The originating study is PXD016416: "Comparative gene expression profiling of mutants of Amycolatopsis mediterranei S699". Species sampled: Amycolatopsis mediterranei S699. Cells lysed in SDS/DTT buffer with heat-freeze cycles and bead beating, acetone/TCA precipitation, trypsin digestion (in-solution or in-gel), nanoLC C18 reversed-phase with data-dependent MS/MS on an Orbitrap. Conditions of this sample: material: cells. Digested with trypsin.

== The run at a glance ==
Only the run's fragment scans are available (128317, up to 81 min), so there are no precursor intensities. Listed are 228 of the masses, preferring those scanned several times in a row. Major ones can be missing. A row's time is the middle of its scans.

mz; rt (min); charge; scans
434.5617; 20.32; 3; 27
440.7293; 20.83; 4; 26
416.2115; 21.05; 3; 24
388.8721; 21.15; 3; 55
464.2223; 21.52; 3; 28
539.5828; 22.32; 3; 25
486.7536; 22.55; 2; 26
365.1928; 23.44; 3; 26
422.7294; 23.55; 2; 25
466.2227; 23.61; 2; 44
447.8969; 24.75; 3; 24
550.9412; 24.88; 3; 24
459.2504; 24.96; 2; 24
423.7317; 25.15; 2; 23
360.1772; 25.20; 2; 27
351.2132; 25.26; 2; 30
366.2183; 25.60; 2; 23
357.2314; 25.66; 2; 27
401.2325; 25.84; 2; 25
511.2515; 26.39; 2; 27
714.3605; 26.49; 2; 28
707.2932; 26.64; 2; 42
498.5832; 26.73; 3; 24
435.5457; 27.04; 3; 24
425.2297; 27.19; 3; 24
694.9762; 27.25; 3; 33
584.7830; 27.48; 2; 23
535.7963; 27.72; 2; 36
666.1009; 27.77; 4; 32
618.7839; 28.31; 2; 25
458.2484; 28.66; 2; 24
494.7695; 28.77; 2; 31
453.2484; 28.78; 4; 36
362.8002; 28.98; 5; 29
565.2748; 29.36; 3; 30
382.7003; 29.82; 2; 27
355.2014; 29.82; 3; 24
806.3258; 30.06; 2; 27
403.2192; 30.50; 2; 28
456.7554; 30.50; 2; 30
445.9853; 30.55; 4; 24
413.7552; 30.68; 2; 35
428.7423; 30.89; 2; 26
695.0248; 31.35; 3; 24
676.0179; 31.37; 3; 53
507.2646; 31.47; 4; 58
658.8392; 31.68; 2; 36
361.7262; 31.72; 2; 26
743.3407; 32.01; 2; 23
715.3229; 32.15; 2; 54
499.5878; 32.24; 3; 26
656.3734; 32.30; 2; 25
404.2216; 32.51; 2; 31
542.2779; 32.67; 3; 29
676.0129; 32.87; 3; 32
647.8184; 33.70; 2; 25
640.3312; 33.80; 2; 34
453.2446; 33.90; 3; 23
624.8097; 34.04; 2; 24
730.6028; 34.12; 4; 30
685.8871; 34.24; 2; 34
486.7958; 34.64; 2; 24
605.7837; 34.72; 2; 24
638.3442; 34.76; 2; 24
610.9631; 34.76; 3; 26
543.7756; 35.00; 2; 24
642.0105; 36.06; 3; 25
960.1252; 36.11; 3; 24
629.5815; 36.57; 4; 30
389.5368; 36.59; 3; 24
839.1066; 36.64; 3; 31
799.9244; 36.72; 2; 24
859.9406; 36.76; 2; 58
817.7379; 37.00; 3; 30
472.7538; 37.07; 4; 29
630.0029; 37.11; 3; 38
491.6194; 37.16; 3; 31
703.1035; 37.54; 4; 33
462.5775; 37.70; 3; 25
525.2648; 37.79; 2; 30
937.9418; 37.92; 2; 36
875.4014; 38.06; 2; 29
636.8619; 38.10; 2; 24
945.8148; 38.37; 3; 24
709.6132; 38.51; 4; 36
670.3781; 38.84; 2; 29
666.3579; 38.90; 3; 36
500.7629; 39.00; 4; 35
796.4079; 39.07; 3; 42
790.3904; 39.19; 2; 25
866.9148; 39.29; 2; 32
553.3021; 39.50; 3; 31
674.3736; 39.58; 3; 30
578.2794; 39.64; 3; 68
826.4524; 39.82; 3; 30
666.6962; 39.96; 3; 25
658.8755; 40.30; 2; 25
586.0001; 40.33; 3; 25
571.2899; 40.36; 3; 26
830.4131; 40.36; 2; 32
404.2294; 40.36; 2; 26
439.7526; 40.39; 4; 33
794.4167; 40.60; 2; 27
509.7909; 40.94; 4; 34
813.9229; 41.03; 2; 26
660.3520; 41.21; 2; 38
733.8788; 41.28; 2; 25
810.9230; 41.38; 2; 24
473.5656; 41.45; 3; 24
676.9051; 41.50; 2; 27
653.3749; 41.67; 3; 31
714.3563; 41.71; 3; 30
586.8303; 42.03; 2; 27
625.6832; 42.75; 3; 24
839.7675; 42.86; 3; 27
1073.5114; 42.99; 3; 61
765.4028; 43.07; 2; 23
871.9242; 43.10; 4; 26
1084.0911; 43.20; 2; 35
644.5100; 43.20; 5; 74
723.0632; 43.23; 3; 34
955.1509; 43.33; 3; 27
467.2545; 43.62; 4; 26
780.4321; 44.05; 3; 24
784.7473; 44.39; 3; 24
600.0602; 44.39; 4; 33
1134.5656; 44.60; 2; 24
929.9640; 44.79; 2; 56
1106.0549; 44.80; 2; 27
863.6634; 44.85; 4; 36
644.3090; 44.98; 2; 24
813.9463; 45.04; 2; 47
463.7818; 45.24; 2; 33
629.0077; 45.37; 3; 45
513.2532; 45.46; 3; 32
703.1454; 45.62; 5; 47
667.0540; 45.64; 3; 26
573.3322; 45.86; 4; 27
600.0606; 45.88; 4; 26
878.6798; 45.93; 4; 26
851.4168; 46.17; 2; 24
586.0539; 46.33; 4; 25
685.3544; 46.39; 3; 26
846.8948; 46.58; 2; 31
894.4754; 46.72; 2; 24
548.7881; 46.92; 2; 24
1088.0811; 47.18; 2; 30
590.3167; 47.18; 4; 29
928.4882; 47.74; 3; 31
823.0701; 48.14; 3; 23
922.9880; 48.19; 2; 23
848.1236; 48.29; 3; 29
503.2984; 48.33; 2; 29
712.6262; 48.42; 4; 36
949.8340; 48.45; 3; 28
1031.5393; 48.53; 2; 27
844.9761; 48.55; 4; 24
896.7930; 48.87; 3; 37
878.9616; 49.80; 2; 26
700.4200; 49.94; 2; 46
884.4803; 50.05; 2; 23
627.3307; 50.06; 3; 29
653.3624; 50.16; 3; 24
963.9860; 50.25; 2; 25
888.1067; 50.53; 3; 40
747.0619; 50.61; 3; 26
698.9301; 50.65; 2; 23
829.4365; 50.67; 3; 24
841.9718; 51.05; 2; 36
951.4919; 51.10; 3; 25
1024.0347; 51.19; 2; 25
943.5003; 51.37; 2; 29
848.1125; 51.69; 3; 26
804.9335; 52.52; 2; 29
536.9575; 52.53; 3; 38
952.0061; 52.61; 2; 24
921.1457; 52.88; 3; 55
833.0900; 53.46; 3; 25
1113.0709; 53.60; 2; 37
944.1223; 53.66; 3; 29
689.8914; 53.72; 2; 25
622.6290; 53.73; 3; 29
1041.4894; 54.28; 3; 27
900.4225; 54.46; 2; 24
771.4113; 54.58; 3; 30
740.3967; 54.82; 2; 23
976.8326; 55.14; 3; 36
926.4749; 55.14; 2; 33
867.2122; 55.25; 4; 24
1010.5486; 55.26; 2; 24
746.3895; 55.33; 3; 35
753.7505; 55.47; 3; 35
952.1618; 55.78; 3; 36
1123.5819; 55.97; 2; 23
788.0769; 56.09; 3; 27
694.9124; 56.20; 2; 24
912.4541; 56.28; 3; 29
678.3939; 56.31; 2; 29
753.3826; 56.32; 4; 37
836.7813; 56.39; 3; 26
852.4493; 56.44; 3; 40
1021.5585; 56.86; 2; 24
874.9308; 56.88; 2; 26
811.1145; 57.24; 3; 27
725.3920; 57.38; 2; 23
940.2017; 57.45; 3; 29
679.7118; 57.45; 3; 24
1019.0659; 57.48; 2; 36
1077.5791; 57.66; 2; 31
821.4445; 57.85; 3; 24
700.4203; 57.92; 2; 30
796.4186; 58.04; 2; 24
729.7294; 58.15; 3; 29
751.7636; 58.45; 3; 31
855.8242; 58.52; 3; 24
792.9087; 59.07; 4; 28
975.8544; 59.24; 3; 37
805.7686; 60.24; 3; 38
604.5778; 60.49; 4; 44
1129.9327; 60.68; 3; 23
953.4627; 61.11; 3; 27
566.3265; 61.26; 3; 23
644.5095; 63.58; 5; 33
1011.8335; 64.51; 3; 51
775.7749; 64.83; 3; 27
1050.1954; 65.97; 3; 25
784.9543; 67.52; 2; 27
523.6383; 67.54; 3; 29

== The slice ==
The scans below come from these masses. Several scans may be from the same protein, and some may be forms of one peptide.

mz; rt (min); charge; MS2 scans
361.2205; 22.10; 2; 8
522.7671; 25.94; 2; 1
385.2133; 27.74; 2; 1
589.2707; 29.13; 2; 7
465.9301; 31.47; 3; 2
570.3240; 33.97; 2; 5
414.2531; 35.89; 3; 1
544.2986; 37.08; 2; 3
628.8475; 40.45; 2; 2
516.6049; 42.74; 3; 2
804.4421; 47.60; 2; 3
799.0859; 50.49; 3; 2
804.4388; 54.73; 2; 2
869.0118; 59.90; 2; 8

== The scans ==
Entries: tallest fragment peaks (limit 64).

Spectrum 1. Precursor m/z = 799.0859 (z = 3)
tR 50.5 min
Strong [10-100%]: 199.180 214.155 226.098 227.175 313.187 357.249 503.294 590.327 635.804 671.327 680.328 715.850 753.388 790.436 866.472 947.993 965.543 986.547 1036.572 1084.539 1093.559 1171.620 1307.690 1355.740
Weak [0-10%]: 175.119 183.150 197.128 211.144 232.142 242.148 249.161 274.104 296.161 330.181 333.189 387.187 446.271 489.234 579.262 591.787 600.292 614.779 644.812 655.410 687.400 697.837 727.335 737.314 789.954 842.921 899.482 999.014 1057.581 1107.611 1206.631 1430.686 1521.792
What each peak is: 753.388 y7, 866.472 y8, 590.327 y6, 503.294 y5, 965.543 y9, 1036.572 y10, 635.804 b13-H2O++, 680.328 b14++, 671.327 b14-H2O++, 715.850 b15++, 1430.686 b15, 1107.611 y11, 644.812 b13++, 232.142 y2, 175.119 y1, 600.292 b12-H2O++, 333.189 y3, 446.271 y4, 330.181 b3-H2O
Peptide call: LSFPSSHATSTTAAAVLYSGLTGR
ID confidence: good
From: Membrane-associated phospholipid phosphatase (RAM_01140, A0A9R0NQF0)
Another precursor seems to contribute: QIAINAGLEGGVVVEK (2+), giving 242.148 b2, 313.187 b3, 687.400 y7, 986.547 y10, 1057.581 y11

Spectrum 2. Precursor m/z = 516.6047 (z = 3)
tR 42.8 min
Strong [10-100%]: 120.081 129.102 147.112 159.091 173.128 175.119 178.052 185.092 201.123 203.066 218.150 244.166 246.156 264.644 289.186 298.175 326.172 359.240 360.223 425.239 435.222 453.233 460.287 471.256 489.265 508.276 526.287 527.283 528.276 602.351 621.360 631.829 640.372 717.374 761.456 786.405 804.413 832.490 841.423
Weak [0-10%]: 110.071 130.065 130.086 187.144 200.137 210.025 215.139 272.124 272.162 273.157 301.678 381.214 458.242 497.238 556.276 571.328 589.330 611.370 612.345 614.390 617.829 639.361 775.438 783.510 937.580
What each peak is: none
Peptide call: unidentified

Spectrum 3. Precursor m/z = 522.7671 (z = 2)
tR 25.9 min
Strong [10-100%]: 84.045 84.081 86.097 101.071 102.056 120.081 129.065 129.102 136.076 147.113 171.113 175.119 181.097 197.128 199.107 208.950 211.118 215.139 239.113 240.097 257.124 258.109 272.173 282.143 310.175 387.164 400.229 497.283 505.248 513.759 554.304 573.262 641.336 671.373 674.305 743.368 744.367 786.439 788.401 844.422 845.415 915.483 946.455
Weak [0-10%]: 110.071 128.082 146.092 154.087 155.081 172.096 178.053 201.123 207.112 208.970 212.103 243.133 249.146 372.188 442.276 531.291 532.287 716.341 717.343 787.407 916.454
What each peak is: 513.759 precursor-H2O++, 788.401 y7, 641.336 y6, 554.304 y5, 120.081 immonium F, 497.283 y4, 175.119 y1, 240.097 b2-NH3, 239.113 b2-H2O, 101.071 a1, 84.045 immonium Q-NH3, 257.124 b2, 387.164 b3-NH3, 400.229 y3, 249.146 y4++, 155.081 internal GP, 916.454 y8
Peptide call: QQFSGPPQR
ID confidence: firm
From: Membrane protein (RAM_14180, A0A9R0U834)

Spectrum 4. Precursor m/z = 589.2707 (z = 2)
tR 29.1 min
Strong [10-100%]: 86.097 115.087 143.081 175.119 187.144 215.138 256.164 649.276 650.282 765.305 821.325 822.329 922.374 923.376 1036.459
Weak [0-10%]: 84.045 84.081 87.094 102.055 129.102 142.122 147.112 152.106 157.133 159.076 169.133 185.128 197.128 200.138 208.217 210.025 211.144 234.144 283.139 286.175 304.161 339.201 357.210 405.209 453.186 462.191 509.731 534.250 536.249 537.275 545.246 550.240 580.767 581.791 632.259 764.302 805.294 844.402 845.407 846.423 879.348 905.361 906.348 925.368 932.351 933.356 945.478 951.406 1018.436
What each peak is: 86.097 immonium L/I, 821.325 y7, 922.374 y8, 143.081 b2, 115.087 a2, 215.138 internal LT, 649.276 y5, 175.119 y1, 256.164 b3, 187.144 internal LT-CO, 534.250 y4, 405.209 y3, 764.302 y6, 357.210 b4, 157.133 internal AL-CO, 286.175 internal ALT, 1018.436 y9-NH3, 185.128 internal AL, 159.076 internal TG, 197.128 internal LT-H2O, 304.161 y2, 84.045 immonium E-H2O, 102.055 immonium E, 339.201 b4-H2O
Peptide call: AALTGDDETER
ID confidence: firm
From: ATP synthase epsilon chain (atpC, A0A9R0UD04)

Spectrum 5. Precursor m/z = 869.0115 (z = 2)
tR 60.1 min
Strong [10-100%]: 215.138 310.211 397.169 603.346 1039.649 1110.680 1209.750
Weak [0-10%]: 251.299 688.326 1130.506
What each peak is: 1039.649 y9, 1110.680 y10, 1209.750 y11, 397.169 b4-H2O, 215.138 a2, 603.346 y5
Peptide call: EIGDLVAPLLLVSEIR
ID confidence: good
From: Xylitol oxidase (RAM_22540, A0A9R0U9T2)

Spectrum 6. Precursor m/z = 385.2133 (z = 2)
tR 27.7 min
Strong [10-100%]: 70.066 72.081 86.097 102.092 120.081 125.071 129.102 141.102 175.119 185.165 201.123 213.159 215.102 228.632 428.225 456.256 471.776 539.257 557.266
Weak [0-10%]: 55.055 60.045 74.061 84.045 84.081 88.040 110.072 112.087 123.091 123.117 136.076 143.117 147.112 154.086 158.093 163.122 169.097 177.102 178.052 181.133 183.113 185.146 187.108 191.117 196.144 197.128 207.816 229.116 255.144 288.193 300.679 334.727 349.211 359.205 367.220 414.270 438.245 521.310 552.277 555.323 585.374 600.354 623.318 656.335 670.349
What each peak is: 72.081 immonium V, 456.256 y4, 70.066 immonium P, 175.119 y1, 215.102 b2, 228.632 y4++, 555.323 y5, 187.108 a2, 670.349 y6, 255.144 y2-NH3, 88.040 immonium D, 60.045 immonium S, 158.093 y1-NH3, 438.245 y4-H2O, 112.087 immonium R-NH3, 359.205 y3
Peptide call: VDVPSPR
ID confidence: firm
From: Glycoside hydrolase (RAM_08370, A0A9R0U6Z8)

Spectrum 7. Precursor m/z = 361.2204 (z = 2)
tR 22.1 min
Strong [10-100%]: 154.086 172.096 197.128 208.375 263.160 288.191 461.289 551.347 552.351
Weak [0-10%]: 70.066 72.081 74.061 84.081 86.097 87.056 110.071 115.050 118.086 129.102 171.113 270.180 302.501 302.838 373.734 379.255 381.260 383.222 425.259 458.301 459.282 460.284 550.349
What each peak is: none
Peptide call: no peptide assigned

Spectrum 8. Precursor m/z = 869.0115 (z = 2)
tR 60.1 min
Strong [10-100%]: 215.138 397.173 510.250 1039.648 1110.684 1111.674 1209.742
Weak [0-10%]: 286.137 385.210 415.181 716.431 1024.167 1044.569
Same precursor as scan 5 and at about the same time. Recurring here: that scan's y9, y10 and y11.
What each peak is: 1039.648 y9, 1110.684 y10, 1209.742 y11, 215.138 a2, 397.173 b4-H2O, 510.250 b5-H2O, 286.137 internal IGD, 415.181 b4, 385.210 internal GDLV, 716.431 y6
Peptide call: EIGDLVAPLLLVSEIR
ID confidence: good
From: Xylitol oxidase (RAM_22540, A0A9R0U9T2)

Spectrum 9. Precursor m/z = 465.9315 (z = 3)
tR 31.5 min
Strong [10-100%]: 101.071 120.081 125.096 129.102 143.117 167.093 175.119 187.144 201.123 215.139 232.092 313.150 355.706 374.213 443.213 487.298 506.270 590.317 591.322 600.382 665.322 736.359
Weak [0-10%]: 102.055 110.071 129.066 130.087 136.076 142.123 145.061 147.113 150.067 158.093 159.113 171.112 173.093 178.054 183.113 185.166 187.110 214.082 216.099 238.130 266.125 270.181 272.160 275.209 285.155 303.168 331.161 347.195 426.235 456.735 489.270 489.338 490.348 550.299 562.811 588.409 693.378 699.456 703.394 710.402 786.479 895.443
What each peak is: 187.144 a2, 355.706 y6++, 591.322 y11++, 175.119 y1, 215.139 b2, 506.270 y9++, 143.117 internal IG-CO, 101.071 immonium Q, 171.112 internal IG, 710.402 y6, 693.378 y6-NH3, 272.160 b3, 347.195 y6-NH3++, 456.735 y8++, 562.811 b11++, 158.093 y1-NH3, 895.443 y8-NH3, 270.181 internal GLV
Peptide call: TIGLVSDPQGRPR
ID confidence: good
From: Glycoside hydrolase (RAM_08370, A0A9R0U6Z8)

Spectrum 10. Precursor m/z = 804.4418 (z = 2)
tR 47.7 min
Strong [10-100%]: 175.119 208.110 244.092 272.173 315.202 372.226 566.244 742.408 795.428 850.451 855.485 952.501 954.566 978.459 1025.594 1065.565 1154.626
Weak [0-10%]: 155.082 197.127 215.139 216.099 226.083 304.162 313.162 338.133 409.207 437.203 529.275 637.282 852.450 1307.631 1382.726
What each peak is: 795.428 precursor-H2O++, 742.408 y6, 1154.626 y10, 1025.594 y9, 855.485 y7, 954.566 y8, 175.119 y1, 566.244 b5-NH3, 208.110 b2-H2O, 338.133 b3-NH3, 637.282 b6-NH3, 304.162 y2, 437.203 b4-NH3, 1382.726 y12, 197.127 internal PV
Peptide call: QPEVEAVLPVIEER
ID confidence: good
From: Xylitol oxidase (RAM_22540, A0A9R0U9T2)

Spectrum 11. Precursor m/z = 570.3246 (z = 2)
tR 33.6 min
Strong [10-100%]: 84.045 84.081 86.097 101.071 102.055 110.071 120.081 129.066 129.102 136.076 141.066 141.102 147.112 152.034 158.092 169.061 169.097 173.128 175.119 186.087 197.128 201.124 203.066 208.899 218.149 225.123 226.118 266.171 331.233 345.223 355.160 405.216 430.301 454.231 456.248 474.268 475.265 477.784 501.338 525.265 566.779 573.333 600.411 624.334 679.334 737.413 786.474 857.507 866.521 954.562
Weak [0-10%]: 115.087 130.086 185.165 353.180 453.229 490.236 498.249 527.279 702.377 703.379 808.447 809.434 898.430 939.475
What each peak is: 477.784 y10++, 186.087 b2, 169.061 b2-NH3, 954.562 y10, 786.474 y8, 86.097 immonium L/I, 84.045 immonium E-H2O, 141.102 internal PA-CO, 169.097 internal PA, 857.507 y9, 101.071 immonium Q, 129.066 internal AG, 129.102 y1-H2O, 525.265 internal PAGEVA, 355.160 internal PAGE, 147.112 y1, 218.149 y2, 331.233 y3, 501.338 y5, 226.118 internal QP, 454.231 internal PAGEV, 600.411 y6, 84.081 immonium K-NH3, 158.092 a2, 102.055 immonium E, 430.301 y4, 201.124 y2-NH3, 130.086 y1-NH3
Peptide call: GQPAGEVAVLAK
ID confidence: firm
From: Membrane-associated phospholipid phosphatase (RAM_01140, A0A9R0NQF0)

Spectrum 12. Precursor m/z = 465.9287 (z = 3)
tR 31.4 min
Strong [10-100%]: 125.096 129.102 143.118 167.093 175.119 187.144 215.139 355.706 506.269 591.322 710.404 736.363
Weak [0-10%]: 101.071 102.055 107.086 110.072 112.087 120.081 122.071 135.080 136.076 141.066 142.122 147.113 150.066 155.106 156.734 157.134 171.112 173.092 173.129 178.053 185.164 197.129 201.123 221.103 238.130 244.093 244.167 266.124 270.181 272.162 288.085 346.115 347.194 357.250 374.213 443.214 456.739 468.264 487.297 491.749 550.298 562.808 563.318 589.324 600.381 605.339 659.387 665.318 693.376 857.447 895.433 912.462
The same precursor as scan 9 and at about the same time. The peaks in common include scan 9's b3, b11++, y1, y6, y6++, y8++, y9++ and y11++.
What each peak is: 355.706 y6++, 187.144 a2, 591.322 y11++, 175.119 y1, 506.269 y9++, 143.118 internal IG-CO, 215.139 b2, 710.404 y6, 101.071 immonium Q, 272.162 b3, 456.739 y8++, 171.112 internal IG, 693.376 y6-NH3, 347.194 y6-NH3++, 562.808 b11++, 895.433 y8-NH3, 912.462 y8, 468.264 y4-NH3, 270.181 internal GLV, 244.167 a3, 112.087 immonium R-NH3, 197.129 b2-H2O
Peptide call: TIGLVSDPQGRPR
ID confidence: firm
From: Glycoside hydrolase (RAM_08370, A0A9R0U6Z8)

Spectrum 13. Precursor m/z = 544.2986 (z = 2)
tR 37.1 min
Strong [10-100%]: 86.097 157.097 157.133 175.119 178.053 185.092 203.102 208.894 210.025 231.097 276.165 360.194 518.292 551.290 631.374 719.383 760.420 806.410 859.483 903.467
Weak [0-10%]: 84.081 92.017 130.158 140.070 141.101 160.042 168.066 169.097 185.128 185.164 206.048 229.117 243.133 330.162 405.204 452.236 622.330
What each peak is: 360.194 y7++, 719.383 y7, 86.097 immonium L/I, 157.133 a2, 903.467 y9, 175.119 y1, 551.290 y5, 806.410 y8, 622.330 y6, 452.236 y9++, 185.128 b2
Peptide call: ALPSPAFATGR
ID confidence: firm
From: Amino acid adenylation and condensation domain-containing protein (RAM_31980, A0A9R0P292)
Another precursor seems to contribute: TEVELLETR (2+), giving 231.097 b2, 276.165 y2, 518.292 y4, 631.374 y5, 760.420 y6, 859.483 y7

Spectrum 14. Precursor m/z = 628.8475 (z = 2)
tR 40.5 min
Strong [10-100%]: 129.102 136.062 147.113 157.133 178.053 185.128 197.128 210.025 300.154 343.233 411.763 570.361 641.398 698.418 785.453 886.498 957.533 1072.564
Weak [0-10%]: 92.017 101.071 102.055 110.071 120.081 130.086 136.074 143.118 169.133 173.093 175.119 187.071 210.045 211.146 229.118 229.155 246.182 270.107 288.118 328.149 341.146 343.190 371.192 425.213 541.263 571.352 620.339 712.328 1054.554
What each peak is: none
Peptide call: no confident match

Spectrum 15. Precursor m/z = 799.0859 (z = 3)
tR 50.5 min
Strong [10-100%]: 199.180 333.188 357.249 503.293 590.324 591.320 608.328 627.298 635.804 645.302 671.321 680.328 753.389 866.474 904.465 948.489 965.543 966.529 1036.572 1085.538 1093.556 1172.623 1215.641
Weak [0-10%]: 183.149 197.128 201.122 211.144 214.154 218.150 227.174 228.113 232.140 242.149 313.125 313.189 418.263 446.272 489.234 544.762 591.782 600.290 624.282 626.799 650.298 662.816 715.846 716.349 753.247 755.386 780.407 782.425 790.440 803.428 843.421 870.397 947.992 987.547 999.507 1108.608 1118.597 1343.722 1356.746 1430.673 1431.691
The same precursor as scan 1 and at about the same time. Shared peaks include that scan's y3, y4, y5, y6, y7, y8, y9 and y10.
What each peak is: 753.389 y7, 866.474 y8, 590.324 y6, 503.293 y5, 965.543 y9, 1036.572 y10, 671.321 b14-H2O++, 680.328 b14++, 635.804 b13-H2O++, 333.188 y3, 232.140 y2, 716.349 b15++ iso1, 600.290 b12-H2O++, 715.846 b15++, 201.122 b2, 242.149 internal AAV, 313.189 internal AAAV, 446.272 y4, 1430.673 b15
Peptide call: LSFPSSHATSTTAAAVLYSGLTGR
ID confidence: good
From: Membrane-associated phospholipid phosphatase (RAM_01140, A0A9R0NQF0)

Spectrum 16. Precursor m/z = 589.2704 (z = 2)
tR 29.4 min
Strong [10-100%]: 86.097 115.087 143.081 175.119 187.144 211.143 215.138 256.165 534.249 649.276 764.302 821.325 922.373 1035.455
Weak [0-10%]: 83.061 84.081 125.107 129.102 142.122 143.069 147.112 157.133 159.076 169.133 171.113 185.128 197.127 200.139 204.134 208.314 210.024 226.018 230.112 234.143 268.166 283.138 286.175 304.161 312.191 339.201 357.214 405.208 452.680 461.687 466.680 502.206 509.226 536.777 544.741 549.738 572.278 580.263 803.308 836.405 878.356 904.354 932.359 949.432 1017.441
Same precursor as scan 4 and at about the same time. Shared peaks include that scan's y1, y2, y3, y4, y5, y6, y7 and y8.
What each peak is: 922.373 y8, 86.097 immonium L/I, 821.325 y7, 143.081 b2, 649.276 y5, 115.087 a2, 1035.455 y9, 215.138 internal LT, 256.165 b3, 764.302 y6, 187.144 internal LT-CO, 175.119 y1, 534.249 y4, 509.226 y9-H2O++, 405.208 y3, 357.214 b4, 544.741 y10-H2O++, 461.687 y8++, 157.133 internal AL-CO, 197.127 internal LT-H2O, 904.354 y8-H2O, 580.263 precursor-H2O++, 185.128 internal AL, 159.076 internal TG, 286.175 internal ALT, 339.201 b4-H2O, 1017.441 y9-H2O, 268.166 internal ALT-H2O, 452.680 y8-H2O++, 803.308 y7-H2O, 304.161 y2
Peptide call: AALTGDDETER
ID confidence: firm
From: ATP synthase epsilon chain (atpC, A0A9R0UD04)

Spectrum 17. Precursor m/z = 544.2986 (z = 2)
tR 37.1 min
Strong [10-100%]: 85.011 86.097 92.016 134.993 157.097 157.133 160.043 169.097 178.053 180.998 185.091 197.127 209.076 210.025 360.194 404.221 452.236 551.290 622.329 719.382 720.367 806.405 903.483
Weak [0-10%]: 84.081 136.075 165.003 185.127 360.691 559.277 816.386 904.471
The same precursor as scan 13 and at about the same time. The peaks in common include that scan's b2, y5, y6, y7, y7++, y8 and y9++.
What each peak is: 719.382 y7, 86.097 immonium L/I, 360.194 y7++, 185.091 internal PS, 157.133 a2, 551.290 y5, 157.097 internal PS-CO, 806.405 y8, 169.097 internal PA, 622.329 y6, 452.236 y9++, 404.221 y4, 185.127 b2
Peptide call: ALPSPAFATGR
ID confidence: firm
From: Amino acid adenylation and condensation domain-containing protein (RAM_31980, A0A9R0P292)

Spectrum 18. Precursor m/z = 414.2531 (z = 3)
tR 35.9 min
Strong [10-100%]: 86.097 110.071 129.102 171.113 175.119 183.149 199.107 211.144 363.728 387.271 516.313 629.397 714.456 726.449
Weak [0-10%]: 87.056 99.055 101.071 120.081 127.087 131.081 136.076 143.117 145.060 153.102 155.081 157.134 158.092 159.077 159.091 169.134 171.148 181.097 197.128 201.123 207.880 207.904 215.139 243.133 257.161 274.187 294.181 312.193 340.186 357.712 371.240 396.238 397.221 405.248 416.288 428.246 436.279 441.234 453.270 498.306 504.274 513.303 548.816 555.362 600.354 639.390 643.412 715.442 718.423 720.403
What each peak is: none
Peptide call: unassigned
Part of the spectrum fits: TPLELVR (2+), giving 175.119 y1, 199.107 b2, 274.187 y2, 312.193 b3, 387.271 y3, 441.234 b4, 516.313 y4, 629.397 y5, 726.449 y6

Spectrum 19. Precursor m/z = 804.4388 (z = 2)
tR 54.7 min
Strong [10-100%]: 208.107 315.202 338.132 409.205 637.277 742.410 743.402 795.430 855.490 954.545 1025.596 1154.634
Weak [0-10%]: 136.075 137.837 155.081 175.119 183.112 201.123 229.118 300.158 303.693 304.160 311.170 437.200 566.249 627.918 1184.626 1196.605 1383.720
The same precursor as scan 10, but 7 min later. The peaks in common include scan 10's y1, y2, y6, y7, y8, y9 and y10.
What each peak is: 795.430 precursor-H2O++, 742.410 y6, 855.490 y7, 1025.596 y9, 954.545 y8, 1154.634 y10, 338.132 b3-NH3, 208.107 b2-H2O, 637.277 b6-NH3, 566.249 b5-NH3, 437.200 b4-NH3, 201.123 internal EV-CO, 304.160 y2, 175.119 y1, 229.118 internal EV
Peptide call: QPEVEAVLPVIEER
ID confidence: firm
From: Xylitol oxidase (RAM_22540, A0A9R0U9T2)

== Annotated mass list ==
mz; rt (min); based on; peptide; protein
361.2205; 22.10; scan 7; unlabelled; -
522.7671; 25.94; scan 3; QQFSGPPQR; Membrane protein (A0A9R0U834)
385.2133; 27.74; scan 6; VDVPSPR; Glycoside hydrolase (A0A9R0U6Z8)
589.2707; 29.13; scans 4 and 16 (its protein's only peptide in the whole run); AALTGDDETER; atpC (rests on one peptide)
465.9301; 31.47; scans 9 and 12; TIGLVSDPQGRPR; Glycoside hydrolase (A0A9R0U6Z8)
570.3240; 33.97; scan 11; GQPAGEVAVLAK; Membrane-associated phospholipid phosphatase (A0A9R0NQF0)
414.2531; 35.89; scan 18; unlabelled; -
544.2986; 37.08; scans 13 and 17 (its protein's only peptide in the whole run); ALPSPAFATGR; Amino acid adenylation and condensation domain-containing protein (A0A9R0P292) (rests on one peptide)
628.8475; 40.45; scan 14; unlabelled; -
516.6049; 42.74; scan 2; unlabelled; -
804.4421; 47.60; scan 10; QPEVEAVLPVIEER; Xylitol oxidase (A0A9R0U9T2)
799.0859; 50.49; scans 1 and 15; LSFPSSHATSTTAAAVLYSGLTGR; Membrane-associated phospholipid phosphatase (A0A9R0NQF0)
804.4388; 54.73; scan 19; QPEVEAVLPVIEER; Xylitol oxidase (A0A9R0U9T2)
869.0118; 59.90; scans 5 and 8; EIGDLVAPLLLVSEIR; Xylitol oxidase (A0A9R0U9T2)

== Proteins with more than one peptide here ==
- Scans 1, 11 and 15: 2 peptides of Membrane-associated phospholipid phosphatase (RAM_01140, A0A9R0NQF0). These scans cover residues 5-16 and 102-125 of its 172 residues.
- Scans 5, 8, 10 and 19: 2 peptides of Xylitol oxidase (RAM_22540, A0A9R0U9T2). These scans cover residues 309-324 and 352-365 of its 417 residues.
- Scans 6, 9 and 12: 2 peptides of Glycoside hydrolase (RAM_08370, A0A9R0U6Z8). These scans cover residues 249-255 and 290-302 of its 587 residues.